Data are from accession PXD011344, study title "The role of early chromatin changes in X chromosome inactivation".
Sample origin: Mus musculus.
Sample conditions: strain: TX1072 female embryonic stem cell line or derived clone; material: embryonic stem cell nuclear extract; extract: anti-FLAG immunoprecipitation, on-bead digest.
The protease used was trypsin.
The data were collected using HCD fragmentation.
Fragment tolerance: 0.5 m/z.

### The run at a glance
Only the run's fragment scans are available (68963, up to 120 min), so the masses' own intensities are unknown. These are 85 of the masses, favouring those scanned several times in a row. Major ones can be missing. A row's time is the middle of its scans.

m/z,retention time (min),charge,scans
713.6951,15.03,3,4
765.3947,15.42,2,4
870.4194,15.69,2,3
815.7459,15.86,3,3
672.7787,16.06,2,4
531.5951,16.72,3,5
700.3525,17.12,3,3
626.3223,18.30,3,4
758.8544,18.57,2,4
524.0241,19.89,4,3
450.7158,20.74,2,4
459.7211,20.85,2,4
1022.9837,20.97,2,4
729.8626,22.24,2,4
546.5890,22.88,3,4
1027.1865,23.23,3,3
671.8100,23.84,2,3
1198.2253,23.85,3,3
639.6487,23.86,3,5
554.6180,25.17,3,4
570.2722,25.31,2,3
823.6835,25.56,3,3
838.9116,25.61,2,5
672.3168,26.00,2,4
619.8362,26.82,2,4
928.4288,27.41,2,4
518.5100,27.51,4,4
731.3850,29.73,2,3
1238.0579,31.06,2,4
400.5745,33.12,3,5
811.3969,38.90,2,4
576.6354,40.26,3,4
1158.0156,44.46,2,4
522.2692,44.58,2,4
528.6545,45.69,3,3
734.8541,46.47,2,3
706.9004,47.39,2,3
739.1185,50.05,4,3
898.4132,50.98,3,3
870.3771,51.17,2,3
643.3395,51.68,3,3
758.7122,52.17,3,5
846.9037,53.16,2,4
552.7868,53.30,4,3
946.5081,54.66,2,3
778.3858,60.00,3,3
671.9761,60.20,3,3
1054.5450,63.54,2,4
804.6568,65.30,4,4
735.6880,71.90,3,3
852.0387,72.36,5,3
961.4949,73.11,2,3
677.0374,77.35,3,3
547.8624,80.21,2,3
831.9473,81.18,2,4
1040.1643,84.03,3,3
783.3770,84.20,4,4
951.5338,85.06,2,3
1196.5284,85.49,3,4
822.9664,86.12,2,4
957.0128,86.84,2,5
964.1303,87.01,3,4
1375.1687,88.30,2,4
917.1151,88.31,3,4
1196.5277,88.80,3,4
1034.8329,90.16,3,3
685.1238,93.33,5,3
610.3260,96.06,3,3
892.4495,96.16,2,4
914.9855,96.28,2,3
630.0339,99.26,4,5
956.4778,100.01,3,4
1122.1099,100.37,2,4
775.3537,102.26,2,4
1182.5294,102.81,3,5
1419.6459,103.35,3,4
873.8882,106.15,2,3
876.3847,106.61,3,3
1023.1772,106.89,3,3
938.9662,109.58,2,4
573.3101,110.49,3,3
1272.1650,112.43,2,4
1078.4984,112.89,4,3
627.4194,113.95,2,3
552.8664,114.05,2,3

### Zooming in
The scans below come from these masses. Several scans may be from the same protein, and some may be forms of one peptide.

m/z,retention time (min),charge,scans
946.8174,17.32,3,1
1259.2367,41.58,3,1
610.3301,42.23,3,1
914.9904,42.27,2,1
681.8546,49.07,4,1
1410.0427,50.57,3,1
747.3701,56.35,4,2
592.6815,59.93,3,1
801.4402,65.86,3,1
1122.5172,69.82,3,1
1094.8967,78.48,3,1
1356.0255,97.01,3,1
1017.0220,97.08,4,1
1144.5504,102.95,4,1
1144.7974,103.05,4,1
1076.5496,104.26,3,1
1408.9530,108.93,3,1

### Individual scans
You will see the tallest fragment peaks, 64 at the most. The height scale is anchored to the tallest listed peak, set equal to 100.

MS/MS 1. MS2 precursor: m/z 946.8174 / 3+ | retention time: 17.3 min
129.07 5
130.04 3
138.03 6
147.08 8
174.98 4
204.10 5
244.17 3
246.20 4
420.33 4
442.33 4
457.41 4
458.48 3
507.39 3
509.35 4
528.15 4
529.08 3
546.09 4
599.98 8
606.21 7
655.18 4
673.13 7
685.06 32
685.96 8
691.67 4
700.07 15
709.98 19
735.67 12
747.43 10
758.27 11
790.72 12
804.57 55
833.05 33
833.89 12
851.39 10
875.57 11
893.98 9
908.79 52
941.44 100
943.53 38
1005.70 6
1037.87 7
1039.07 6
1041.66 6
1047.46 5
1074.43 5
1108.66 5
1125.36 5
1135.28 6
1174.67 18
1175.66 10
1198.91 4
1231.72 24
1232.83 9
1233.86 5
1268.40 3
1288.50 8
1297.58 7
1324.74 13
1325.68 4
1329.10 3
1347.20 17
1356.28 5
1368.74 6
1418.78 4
Fragment matches:
147.08 → y1
246.20 → y2
420.33 → y4
507.39 → y5
606.21 → y6
851.39 → y9
1174.67 → y12
1231.72 → y13
1368.74 → y14
685.06 → y14^2
908.79 → y28^3
943.53 → b9
700.07 → b14^2
735.67 → b15^2
804.57 → b16^2
833.05 → b17^2
129.07 → y1-H2O
1324.74 → y27-H2O^2
1175.66 → y12 M+1
1232.83 → y13 M+1
Match: DGNASVRKDPSSNAAHGPLLSASVSSSVK [98%]
From: Anillin (Anln, Q8K298)

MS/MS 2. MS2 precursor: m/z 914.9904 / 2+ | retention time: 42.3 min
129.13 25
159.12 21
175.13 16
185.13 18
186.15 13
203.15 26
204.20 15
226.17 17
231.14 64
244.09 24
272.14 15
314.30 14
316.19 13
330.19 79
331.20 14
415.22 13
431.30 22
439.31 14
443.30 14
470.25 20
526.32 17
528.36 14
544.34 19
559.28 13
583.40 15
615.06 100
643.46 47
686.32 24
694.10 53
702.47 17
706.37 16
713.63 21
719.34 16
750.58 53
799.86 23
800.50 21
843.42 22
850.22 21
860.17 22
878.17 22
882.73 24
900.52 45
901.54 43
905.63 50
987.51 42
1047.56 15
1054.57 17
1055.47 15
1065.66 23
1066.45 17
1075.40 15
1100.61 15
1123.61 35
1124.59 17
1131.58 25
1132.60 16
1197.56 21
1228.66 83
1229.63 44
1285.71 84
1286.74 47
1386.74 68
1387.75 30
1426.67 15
Fragment matches:
175.13 → y1
431.30 → y4
559.28 → y5
706.37 → y6
905.63 → y8
1131.58 → y10
1228.66 → y11
615.06 → y11^2
1285.71 → y12
643.46 → y12^2
1386.74 → y13
694.10 → y13^2
750.58 → y14^2
231.14 → b2
330.19 → b3
443.30 → b4
544.34 → b5
1123.61 → b11
526.32 → b5-H2O
583.40 → b6-H2O
203.15 → a2
415.22 → a4
799.86 → y15^2 or b15^2
1124.59 → b11 M+1
1132.60 → y10 M+1
1229.63 → y11 M+1
1286.74 → y12 M+1
1387.75 → y13 M+1
Match: MVVITGPPEAQFKAQGR [99%]
From: Insulin-like growth factor 2 mRNA-binding protein 1 (Igf2bp1, O88477)

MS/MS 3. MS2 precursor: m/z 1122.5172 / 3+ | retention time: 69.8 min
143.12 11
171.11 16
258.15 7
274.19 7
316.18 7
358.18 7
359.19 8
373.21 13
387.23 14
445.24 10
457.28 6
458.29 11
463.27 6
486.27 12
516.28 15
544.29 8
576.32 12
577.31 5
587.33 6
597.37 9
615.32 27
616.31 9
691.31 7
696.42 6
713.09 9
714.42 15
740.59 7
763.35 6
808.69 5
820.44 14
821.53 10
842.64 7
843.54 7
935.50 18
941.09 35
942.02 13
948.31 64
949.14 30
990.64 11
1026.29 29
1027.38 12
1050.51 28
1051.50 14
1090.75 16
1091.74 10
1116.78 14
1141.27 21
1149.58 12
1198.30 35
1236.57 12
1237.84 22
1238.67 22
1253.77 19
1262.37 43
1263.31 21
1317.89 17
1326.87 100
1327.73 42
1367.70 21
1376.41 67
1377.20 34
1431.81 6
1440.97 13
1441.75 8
Fragment matches:
463.27 → y4
576.32 → y5
691.31 → y6
820.44 → y7
935.50 → y8
1050.51 → y9
1149.58 → y10
1236.57 → y11
1367.70 → y12
941.09 → y16^2
990.64 → y17^2
1026.29 → y18^2
1090.75 → y19^2
1141.27 → y20^2
1198.30 → y21^2
1262.37 → y22^2
1326.87 → y23^2
1376.41 → y24^2
1440.97 → y25^2
171.11 → b2
258.15 → b3
373.21 → b4
486.27 → b5
615.32 → b6
714.42 → b7
445.24 → y4-H2O
1431.81 → y25-H2O^2
597.37 → b6-H2O
696.42 → b7-H2O
143.12 → a2
458.29 → a5
587.33 → a6
1116.78 → precursor-H2O^3
577.31 → y5 M+1
616.31 → b6 M+1
1051.50 → y9 M+1
Match: VASDLEVEQNTEAVREVEMSVDDEDINSSR [99%]
From: Anillin (Anln, Q8K298)

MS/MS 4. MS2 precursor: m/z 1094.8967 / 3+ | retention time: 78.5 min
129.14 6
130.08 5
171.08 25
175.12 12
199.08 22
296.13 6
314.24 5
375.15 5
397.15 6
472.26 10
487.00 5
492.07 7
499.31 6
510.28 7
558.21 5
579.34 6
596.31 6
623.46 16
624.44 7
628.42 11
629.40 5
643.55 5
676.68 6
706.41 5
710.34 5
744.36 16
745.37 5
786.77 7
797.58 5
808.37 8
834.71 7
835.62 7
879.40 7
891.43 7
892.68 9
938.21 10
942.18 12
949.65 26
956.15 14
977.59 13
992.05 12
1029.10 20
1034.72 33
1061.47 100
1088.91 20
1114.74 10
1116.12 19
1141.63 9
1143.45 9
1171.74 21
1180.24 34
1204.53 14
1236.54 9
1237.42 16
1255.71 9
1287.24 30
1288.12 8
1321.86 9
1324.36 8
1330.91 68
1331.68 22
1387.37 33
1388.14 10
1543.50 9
Fragment matches:
175.12 → y1
558.21 → y6
744.36 → y7
1114.74 → y11
1034.72 → y21^2
1116.12 → y22^2
1180.24 → y23^2
1236.54 → y24^2
1287.24 → y25^2
1330.91 → y26^2
1387.37 → y27^2
1029.10 → y30^3
1061.47 → y31^3
199.08 → b2
296.13 → b3
397.15 → b4
510.28 → b5
623.46 → b6
710.34 → b7
949.65 → b18^2
1255.71 → y13-NH3
1321.86 → y26-H2O^2
171.08 → a2
1088.91 → precursor-H2O^3
624.44 → b6 M+1
745.37 → y7 M+1
Match: TPPTLLSTLQYPRPSSGTLASASPDWAGPGTR [99%]
From: Disabled homolog 2-interacting protein (Dab2ip, Q3UHC7)

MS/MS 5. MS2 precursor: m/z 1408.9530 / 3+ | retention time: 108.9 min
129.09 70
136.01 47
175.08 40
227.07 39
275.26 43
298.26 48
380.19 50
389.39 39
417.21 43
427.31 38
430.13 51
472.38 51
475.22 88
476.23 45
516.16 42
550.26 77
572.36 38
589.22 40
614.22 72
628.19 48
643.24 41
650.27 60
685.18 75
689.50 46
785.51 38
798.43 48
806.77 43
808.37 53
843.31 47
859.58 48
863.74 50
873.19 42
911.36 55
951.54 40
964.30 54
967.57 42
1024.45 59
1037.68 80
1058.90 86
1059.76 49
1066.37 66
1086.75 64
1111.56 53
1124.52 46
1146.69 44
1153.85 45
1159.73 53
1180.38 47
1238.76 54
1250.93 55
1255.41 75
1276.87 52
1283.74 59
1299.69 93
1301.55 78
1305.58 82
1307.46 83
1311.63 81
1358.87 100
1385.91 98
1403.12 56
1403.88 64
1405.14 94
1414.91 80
Fragment matches:
275.26 → y2
475.22 → y4
863.74 → y8
1037.68 → y10
1299.69 → y12
1024.45 → y19^2
1283.74 → y34^3
1305.58 → b13
967.57 → b18^2
129.09 → y1-H2O
859.58 → b16^2 or y16^2
Match: SGSGSIDDDRDSLPEWCLEDAEEEMGTFDSSGAFLSLKK with an M+1 precursor [85%]
From: GRB10-interacting GYF protein 2 (Gigyf2, Q6Y7W8)

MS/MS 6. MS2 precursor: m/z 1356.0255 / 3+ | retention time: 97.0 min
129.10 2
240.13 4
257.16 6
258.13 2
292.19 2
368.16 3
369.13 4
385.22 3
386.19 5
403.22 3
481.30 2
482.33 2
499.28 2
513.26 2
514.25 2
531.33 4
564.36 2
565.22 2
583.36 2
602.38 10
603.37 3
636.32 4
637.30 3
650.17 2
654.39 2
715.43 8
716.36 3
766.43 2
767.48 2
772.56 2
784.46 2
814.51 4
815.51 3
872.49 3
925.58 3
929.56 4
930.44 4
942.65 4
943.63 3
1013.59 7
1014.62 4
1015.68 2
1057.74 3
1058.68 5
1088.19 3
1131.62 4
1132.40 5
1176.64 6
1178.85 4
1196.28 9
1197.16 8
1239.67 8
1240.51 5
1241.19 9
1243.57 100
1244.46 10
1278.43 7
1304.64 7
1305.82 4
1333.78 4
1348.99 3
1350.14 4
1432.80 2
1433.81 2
Fragment matches:
403.22 → y3
531.33 → y4
602.38 → y5
715.43 → y6
814.51 → y7
942.65 → y8
1013.59 → y9
1176.64 → y10
1304.64 → y11
1432.80 → y12
1241.19 → y20^2
499.28 → b4
784.46 → b7
1196.28 → b19^2
385.22 → y3-H2O
513.26 → y4-H2O
925.58 → y8-NH3
240.13 → b2-NH3
368.16 → b3-H2O
369.13 → b3-NH3
482.33 → b4-NH3
767.48 → b7-NH3
930.44 → b8-NH3
603.37 → y5 M+1
716.36 → y6 M+1
1014.62 → y9 M+1
1305.82 → y11 M+1
Match: QQELTALYQMQHLQYQQFLIQQQYAQVLAQQQK with an M+1 precursor [60%]; else QQELTALYQMQ(+0.98)HLQYQQFLIQQQYAQVLAQQQK [5%]
From: GRB10-interacting GYF protein 2 (Gigyf2, Q6Y7W8), if the peptide is right

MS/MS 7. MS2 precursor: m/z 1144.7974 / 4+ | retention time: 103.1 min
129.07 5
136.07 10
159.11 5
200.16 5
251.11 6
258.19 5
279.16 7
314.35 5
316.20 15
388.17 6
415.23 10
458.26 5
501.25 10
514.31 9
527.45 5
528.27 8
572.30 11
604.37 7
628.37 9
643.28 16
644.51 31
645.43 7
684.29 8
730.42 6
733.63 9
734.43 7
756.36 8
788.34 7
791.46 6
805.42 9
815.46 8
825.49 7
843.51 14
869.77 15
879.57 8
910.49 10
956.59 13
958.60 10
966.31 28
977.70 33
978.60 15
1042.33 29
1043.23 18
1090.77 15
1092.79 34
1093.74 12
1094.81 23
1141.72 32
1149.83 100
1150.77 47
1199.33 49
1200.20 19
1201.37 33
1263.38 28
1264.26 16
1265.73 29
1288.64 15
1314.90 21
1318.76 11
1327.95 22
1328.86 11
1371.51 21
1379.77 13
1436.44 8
Fragment matches:
527.45 → y8^2
684.29 → y11^2
869.77 → y15^2
977.70 → y17^2
1042.33 → y18^2
1092.79 → y19^2
1149.83 → y20^2
1199.33 → y21^2
1263.38 → y22^2
1327.95 → y23^2
1436.44 → y25^2
316.20 → b2
415.23 → b3
528.27 → b4
643.28 → b5
730.42 → b6
843.51 → b7
956.59 → b8
514.31 → b9^2
1318.76 → b11
258.19 → y2-H2O
1201.37 → y32-H2O^3
825.49 → b7-H2O
815.46 → a7
136.07 → imm. Y
Match: WEVLDSLLAQYGTVENCEQVNTESETAVVNVTYSNREQTR with an M+1 precursor [60%]; else WEVLDSLLAQYGTVENCEQVN(+0.98)TESETAVVNVTYSNREQTR [10%]
From: Insulin-like growth factor 2 mRNA-binding protein 1 (Igf2bp1, O88477), if the peptide is right

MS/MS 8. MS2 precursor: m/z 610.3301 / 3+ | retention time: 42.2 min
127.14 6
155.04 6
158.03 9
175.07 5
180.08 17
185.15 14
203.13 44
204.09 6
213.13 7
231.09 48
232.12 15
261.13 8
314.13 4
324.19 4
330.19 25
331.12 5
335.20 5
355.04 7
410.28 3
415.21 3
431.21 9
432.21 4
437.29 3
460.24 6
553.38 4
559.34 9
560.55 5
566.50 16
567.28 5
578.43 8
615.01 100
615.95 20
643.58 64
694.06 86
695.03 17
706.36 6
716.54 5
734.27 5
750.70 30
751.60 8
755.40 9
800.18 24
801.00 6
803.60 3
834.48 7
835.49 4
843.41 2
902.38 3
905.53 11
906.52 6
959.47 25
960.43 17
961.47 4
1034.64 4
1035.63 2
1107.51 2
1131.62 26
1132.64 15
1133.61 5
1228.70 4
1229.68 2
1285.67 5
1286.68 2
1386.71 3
Same neutral mass as scan 2, at another charge and at about the same time. Shared peaks include that scan's y10, y11, y11^2, y12, y12^2, y13, y13^2 and y14^2.
Fragment matches:
175.07 → y1
232.12 → y2
431.21 → y4
559.34 → y5
706.36 → y6
834.48 → y7
905.53 → y8
1034.64 → y9
1131.62 → y10
566.50 → y10^2
1228.70 → y11
615.01 → y11^2
1285.67 → y12
643.58 → y12^2
1386.71 → y13
694.06 → y13^2
750.70 → y14^2
800.18 → y15^2
231.09 → b2
330.19 → b3
158.03 → y1-NH3
213.13 → b2-H2O
553.38 → b11-H2O^2
203.13 → a2
835.49 → y7 M+1
1035.63 → y9 M+1
1132.64 → y10 M+1
1229.68 → y11 M+1
1286.68 → y12 M+1
Match: MVVITGPPEAQFKAQGR [99%]
From: Insulin-like growth factor 2 mRNA-binding protein 1 (Igf2bp1, O88477)

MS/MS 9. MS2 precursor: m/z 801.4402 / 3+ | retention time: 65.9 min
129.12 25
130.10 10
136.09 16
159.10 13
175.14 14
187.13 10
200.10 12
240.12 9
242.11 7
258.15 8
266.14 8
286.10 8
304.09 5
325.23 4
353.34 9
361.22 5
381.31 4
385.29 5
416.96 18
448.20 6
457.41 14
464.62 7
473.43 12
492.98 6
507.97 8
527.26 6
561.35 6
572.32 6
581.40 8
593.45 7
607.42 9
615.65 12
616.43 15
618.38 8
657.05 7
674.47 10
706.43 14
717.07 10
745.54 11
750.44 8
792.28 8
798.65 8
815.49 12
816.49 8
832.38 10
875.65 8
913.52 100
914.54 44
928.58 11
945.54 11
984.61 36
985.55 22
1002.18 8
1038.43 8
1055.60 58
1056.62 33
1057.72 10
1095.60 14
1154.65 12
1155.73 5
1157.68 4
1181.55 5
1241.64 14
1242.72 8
Fragment matches:
175.14 → y1
361.22 → y3
448.20 → y4
561.35 → y5
913.52 → y9
457.41 → y9^2
984.61 → y10
492.98 → y10^2
1055.60 → y11
1154.65 → y12
1241.64 → y13
200.10 → b2
593.45 → b6
381.31 → b8^2
832.38 → b9
416.96 → b9^2
945.54 → b10
473.43 → b10^2
581.40 → b12^2
815.49 → b9-NH3
928.58 → b10-NH3
572.32 → b12-H2O^2
674.47 → y6 or b14^2
745.54 → b16^2 or y7
1038.43 → y22^2 or y11-NH3
914.54 → y9 M+1
985.55 → y10 M+1
1056.62 → y11 M+1
1155.73 → y12 M+1
1242.72 → y13 M+1
Match: QAKPPAPAAISESVAAPAALLSADR [99%]
From: Anillin (Anln, Q8K298)

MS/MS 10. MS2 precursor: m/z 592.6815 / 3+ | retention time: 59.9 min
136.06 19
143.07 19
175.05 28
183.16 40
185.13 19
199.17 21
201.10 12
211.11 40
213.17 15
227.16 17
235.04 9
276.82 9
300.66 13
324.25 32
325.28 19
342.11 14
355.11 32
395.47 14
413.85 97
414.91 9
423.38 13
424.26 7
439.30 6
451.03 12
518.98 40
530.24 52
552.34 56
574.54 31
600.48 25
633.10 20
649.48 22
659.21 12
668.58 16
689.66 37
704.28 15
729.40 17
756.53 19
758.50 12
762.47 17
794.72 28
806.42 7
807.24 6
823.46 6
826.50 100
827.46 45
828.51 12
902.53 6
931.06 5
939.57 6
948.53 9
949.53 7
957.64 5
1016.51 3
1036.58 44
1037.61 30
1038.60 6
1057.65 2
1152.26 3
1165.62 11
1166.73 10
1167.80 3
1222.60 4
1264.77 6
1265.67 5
Fragment matches:
175.05 → y1
600.48 → y5
300.66 → y5^2
729.40 → y6
826.50 → y7
413.85 → y7^2
939.57 → y8
1036.58 → y9
518.98 → y9^2
1165.62 → y10
1264.77 → y11
633.10 → y11^2
689.66 → y12^2
794.72 → y14^2
530.24 → y14^3
574.54 → y10-H2O^2
827.46 → y7 M+1
1037.61 → y9 M+1
1166.73 → y10 M+1
1265.67 → y11 M+1
Match: STPLLVEPLPESPLKR [99%]
From: PDZ domain-containing protein 4 (Pdzd4, Q9QY39)

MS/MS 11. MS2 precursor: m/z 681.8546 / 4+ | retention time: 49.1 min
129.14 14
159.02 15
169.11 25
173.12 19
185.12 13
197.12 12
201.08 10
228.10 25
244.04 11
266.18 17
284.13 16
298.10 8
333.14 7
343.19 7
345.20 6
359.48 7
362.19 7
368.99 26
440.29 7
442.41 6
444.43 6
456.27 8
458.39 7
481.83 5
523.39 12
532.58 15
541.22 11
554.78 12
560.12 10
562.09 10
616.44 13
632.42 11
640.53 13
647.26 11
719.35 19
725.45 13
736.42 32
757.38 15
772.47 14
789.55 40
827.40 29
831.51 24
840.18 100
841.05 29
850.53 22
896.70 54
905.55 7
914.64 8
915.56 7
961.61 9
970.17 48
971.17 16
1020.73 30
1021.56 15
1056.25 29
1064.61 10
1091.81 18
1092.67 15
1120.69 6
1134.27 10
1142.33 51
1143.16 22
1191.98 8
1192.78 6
Fragment matches:
284.13 → y2
736.42 → y6
368.99 → y6^2
850.53 → y7
789.55 → y13^2
840.18 → y14^2
896.70 → y15^2
970.17 → y16^2
647.26 → y16^3
1020.73 → y17^2
1056.25 → y18^2
1091.81 → y19^2
1142.33 → y20^2
1191.98 → y21^2
827.40 → y22^3
159.02 → b2
343.19 → b4
442.41 → b5
129.14 → y1-H2O
266.18 → y2-H2O
719.35 → y6-NH3
228.10 → b3-H2O
905.55 → a10
Match: ASSPVTAATFITENREAQNPELLHK [99%]
From: Anillin (Anln, Q8K298)

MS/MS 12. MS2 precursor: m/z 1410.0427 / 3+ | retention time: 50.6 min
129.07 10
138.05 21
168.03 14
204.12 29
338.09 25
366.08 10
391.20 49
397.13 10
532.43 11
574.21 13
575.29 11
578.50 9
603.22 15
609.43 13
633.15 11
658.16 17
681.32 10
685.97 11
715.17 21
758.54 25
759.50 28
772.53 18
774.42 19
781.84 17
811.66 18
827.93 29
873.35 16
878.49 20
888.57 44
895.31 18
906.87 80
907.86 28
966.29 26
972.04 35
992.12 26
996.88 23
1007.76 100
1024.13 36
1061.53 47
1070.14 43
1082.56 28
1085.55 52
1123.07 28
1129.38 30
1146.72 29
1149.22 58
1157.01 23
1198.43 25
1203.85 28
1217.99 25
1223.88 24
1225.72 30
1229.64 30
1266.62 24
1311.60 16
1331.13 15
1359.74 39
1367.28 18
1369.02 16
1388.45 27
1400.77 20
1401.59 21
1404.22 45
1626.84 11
Fragment matches:
391.20 → y3
603.22 → y5
781.84 → y14^2
1007.76 → y19^2
1149.22 → y22^2
338.09 → b3
715.17 → b14^2
827.93 → b16^2
966.29 → b18^2
129.07 → y1-H2O
1266.62 → b25-H2O^2
1388.45 → b27-H2O^2
1626.84 → y30^2 or a16
Match: SLHTASPSHGIQVLPEYLPADAPAPDQTDSSGQKKPDPFK with an M+1 precursor [85%]
From: Membrane-associated guanylate kinase, WW and PDZ domain-containing protein 1 (Magi1, Q6RHR9)

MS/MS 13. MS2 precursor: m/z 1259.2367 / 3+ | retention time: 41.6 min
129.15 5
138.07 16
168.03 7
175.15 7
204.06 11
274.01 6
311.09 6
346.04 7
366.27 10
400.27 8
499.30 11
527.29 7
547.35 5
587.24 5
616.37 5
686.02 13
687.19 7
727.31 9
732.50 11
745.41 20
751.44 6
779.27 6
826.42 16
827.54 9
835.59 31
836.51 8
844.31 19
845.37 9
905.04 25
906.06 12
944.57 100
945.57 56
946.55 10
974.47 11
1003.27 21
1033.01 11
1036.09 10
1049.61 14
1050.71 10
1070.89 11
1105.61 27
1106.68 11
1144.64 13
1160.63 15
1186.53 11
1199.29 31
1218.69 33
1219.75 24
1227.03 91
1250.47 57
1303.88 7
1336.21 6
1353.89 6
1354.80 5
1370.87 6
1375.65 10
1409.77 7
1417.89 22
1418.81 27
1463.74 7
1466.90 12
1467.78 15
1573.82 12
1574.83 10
Fragment matches:
175.15 → y1
751.44 → y6
1105.61 → y9
1370.87 → y11
686.02 → y11^2
835.59 → y14^2
1303.88 → y23^2
1466.90 → y26^2
129.15 → b2
400.27 → b5
616.37 → b7
745.41 → b8
844.31 → b9
1417.89 → y26-H3PO4^2
311.09 → b4-H2O
727.31 → b8-H2O
826.42 → b9-H2O
1375.65 → b27-H2O^2
1003.27 → b20^2 or b29-H2O^3
1227.03 → precursor-H3PO4^3
827.54 → b9-H2O M+1
845.37 → b9 M+1
1106.68 → y9 M+1
Match: AGAEASEEVPQTS(+79.97)LSSARPGTPSDHQPQEATQFER [35%]; else AGAEASEEVPQTSLSSARPGT(+79.97)PSDHQPQEATQFER [25%]; else AGAEASEEVPQTSLS(+79.97)SARPGTPSDHQPQEATQFER [10%]; else AGAEASEEVPQTSLSS(+79.97)ARPGTPSDHQPQEATQFER [10%]
From: GRB10-interacting GYF protein 2 (Gigyf2, Q6Y7W8), if the peptide is right

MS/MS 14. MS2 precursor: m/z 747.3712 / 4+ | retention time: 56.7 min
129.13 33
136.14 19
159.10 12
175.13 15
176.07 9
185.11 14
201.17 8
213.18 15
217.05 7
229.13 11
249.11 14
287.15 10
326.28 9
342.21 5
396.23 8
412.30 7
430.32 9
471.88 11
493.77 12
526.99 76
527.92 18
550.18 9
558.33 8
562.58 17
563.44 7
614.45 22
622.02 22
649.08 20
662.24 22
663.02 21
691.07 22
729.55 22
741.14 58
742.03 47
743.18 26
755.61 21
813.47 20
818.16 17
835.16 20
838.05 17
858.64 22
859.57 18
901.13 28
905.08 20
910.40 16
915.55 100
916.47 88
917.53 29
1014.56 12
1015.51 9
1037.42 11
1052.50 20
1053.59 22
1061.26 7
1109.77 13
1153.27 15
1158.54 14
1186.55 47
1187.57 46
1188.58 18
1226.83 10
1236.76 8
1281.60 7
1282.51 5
Fragment matches: no ion series assigned
Match: not identified

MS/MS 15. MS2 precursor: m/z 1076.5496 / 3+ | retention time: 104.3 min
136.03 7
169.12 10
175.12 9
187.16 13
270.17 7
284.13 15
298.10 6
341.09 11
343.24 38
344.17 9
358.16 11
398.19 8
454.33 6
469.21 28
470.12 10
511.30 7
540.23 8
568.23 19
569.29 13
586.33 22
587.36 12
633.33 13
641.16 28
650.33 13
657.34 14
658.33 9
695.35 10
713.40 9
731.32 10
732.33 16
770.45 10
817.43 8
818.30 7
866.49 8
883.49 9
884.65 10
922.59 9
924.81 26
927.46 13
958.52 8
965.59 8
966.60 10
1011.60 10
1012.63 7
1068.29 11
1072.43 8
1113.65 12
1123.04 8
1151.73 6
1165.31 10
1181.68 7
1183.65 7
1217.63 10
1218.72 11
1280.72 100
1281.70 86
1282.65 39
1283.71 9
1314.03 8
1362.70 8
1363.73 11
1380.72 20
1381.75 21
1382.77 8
Fragment matches:
175.12 → y1
343.24 → y3
586.33 → y5
657.34 → y6
770.45 → y7
883.49 → y8
1011.60 → y9
1183.65 → y11
1280.72 → y12
641.16 → y12^2
1123.04 → y22^2
731.32 → b8
927.46 → b10
1380.72 → b15
511.30 → y4-H2O
568.23 → y5-H2O
866.49 → y8-NH3
1113.65 → y22-H2O^2
713.40 → b8-H2O
965.59 → b21-H2O^2
187.16 → a2
924.81 → y18^2 or b20^2
1012.63 → y9 M+1
1281.70 → y12 M+1
1381.75 → b15 M+1
Match: TLDGEAGSPVGPDALPADGQVPATQLLAGWPAR [90%]
From: Disabled homolog 2-interacting protein (Dab2ip, Q3UHC7)

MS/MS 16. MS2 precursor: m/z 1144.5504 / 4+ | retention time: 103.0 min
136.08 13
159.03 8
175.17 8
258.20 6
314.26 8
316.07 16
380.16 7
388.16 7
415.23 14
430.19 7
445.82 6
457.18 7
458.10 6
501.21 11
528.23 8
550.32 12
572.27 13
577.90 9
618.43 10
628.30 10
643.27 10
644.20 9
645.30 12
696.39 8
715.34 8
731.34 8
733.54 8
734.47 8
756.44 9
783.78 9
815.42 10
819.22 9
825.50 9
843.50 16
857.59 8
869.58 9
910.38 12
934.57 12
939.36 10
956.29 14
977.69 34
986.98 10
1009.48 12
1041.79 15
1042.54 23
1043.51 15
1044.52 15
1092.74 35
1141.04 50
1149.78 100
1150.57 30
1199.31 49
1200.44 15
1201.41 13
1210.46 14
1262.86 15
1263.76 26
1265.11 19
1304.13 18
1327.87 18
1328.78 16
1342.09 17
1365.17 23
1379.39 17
Fragment matches:
175.17 → y1
445.82 → y7^2
577.90 → y9^2
819.22 → y14^2
869.58 → y15^2
977.69 → y17^2
1092.74 → y19^2
1149.78 → y20^2
1199.31 → y21^2
1327.87 → y23^2
1379.39 → y24^2
1141.04 → y30^3
316.07 → b2
415.23 → b3
528.23 → b4
643.27 → b5
843.50 → b7
258.20 → y2-H2O
825.50 → b7-H2O
1009.48 → b9-H2O
815.42 → a7
136.08 → imm. Y
Match: WEVLDSLLAQYGTVENCEQVNTESETAVVNVTYSNREQTR [99%]
From: Insulin-like growth factor 2 mRNA-binding protein 1 (Igf2bp1, O88477)

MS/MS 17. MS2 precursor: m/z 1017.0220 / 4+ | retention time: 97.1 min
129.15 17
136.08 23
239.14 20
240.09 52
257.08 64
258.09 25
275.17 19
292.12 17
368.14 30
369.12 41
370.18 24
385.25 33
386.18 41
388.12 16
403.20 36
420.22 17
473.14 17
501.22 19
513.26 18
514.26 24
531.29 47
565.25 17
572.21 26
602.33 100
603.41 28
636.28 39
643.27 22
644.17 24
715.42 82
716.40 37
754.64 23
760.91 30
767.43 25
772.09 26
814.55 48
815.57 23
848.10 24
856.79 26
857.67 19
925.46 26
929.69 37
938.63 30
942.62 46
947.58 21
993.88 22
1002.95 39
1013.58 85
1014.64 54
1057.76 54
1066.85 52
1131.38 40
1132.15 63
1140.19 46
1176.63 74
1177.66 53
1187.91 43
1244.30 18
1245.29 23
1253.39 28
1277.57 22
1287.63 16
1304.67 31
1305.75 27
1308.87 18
Fragment matches:
275.17 → y2
403.20 → y3
531.29 → y4
602.33 → y5
715.42 → y6
814.55 → y7
942.62 → y8
1013.58 → y9
1176.63 → y10
1304.67 → y11
257.08 → b2
386.18 → b3
947.58 → b8
938.63 → b15^2
1002.95 → b16^2
1066.85 → b17^2
1140.19 → b18^2
1253.39 → b20^2
385.25 → y3-H2O
513.26 → y4-H2O
514.26 → y4-NH3
925.46 → y8-NH3
1287.63 → y11-NH3
239.14 → b2-H2O
240.09 → b2-NH3
368.14 → b3-H2O
369.12 → b3-NH3
767.43 → b7-NH3
1244.30 → b20-H2O^2
129.15 → y1-H2O or b2^2
136.08 → imm. Y
603.41 → y5 M+1
716.40 → y6 M+1
815.57 → y7 M+1
1014.64 → y9 M+1
1177.66 → y10 M+1
1305.75 → y11 M+1
Match: QQELTALYQMQHLQYQQFLIQQQYAQVLAQQQK [99%]
From: GRB10-interacting GYF protein 2 (Gigyf2, Q6Y7W8)

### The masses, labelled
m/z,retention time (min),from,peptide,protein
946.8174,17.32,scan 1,DGNASVRKDPSSNAAHGPLLSASVSSSVK,Anln
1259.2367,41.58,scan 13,AGAEASEEVPQTS(+79.97)LSSARPGTPSDHQPQEATQFER (only a guess),"Gigyf2, if the peptide is right"
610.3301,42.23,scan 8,MVVITGPPEAQFKAQGR,Igf2bp1
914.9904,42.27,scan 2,MVVITGPPEAQFKAQGR,Igf2bp1
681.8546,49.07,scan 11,ASSPVTAATFITENREAQNPELLHK,Anln
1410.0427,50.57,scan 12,SLHTASPSHGIQVLPEYLPADAPAPDQTDSSGQKKPDPFK with an M+1 precursor,Magi1
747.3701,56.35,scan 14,unknown,-
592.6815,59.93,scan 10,STPLLVEPLPESPLKR,Pdzd4
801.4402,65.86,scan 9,QAKPPAPAAISESVAAPAALLSADR,Anln
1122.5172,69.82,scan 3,VASDLEVEQNTEAVREVEMSVDDEDINSSR,Anln
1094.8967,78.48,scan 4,TPPTLLSTLQYPRPSSGTLASASPDWAGPGTR,Dab2ip
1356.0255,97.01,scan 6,QQELTALYQMQHLQYQQFLIQQQYAQVLAQQQK with an M+1 precursor (uncertain),"Gigyf2, if the peptide is right"
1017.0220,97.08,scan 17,QQELTALYQMQHLQYQQFLIQQQYAQVLAQQQK,Gigyf2
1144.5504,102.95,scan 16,WEVLDSLLAQYGTVENCEQVNTESETAVVNVTYSNREQTR,Igf2bp1
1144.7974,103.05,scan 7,WEVLDSLLAQYGTVENCEQVNTESETAVVNVTYSNREQTR with an M+1 precursor (uncertain),"Igf2bp1, if the peptide is right"
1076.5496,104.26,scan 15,TLDGEAGSPVGPDALPADGQVPATQLLAGWPAR,Dab2ip
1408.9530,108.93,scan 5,SGSGSIDDDRDSLPEWCLEDAEEEMGTFDSSGAFLSLKK with an M+1 precursor,Gigyf2

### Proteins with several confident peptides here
- Scans 1, 3, 9 and 11: 4 peptides of Anillin (Anln, Q8K298). These scans cover residues 103-127, 262-315 and 529-558 of its 1121 residues.
- Scans 2, 8 and 16: 2 peptides of Insulin-like growth factor 2 mRNA-binding protein 1 (Igf2bp1, O88477). These scans cover residues 94-133 and 453-469 of its 577 residues. Scan 7 may belong here too.
- Scans 4 and 15: 2 peptides of Disabled homolog 2-interacting protein (Dab2ip, Q3UHC7). These scans cover residues 756-788 and 935-966 of its 1189 residues.
- Scans 5 and 17: 2 peptides of GRB10-interacting GYF protein 2 (Gigyf2, Q6Y7W8). These scans cover residues 274-312 and 614-646 of its 1291 residues. Scans 6 and 13 may belong here too.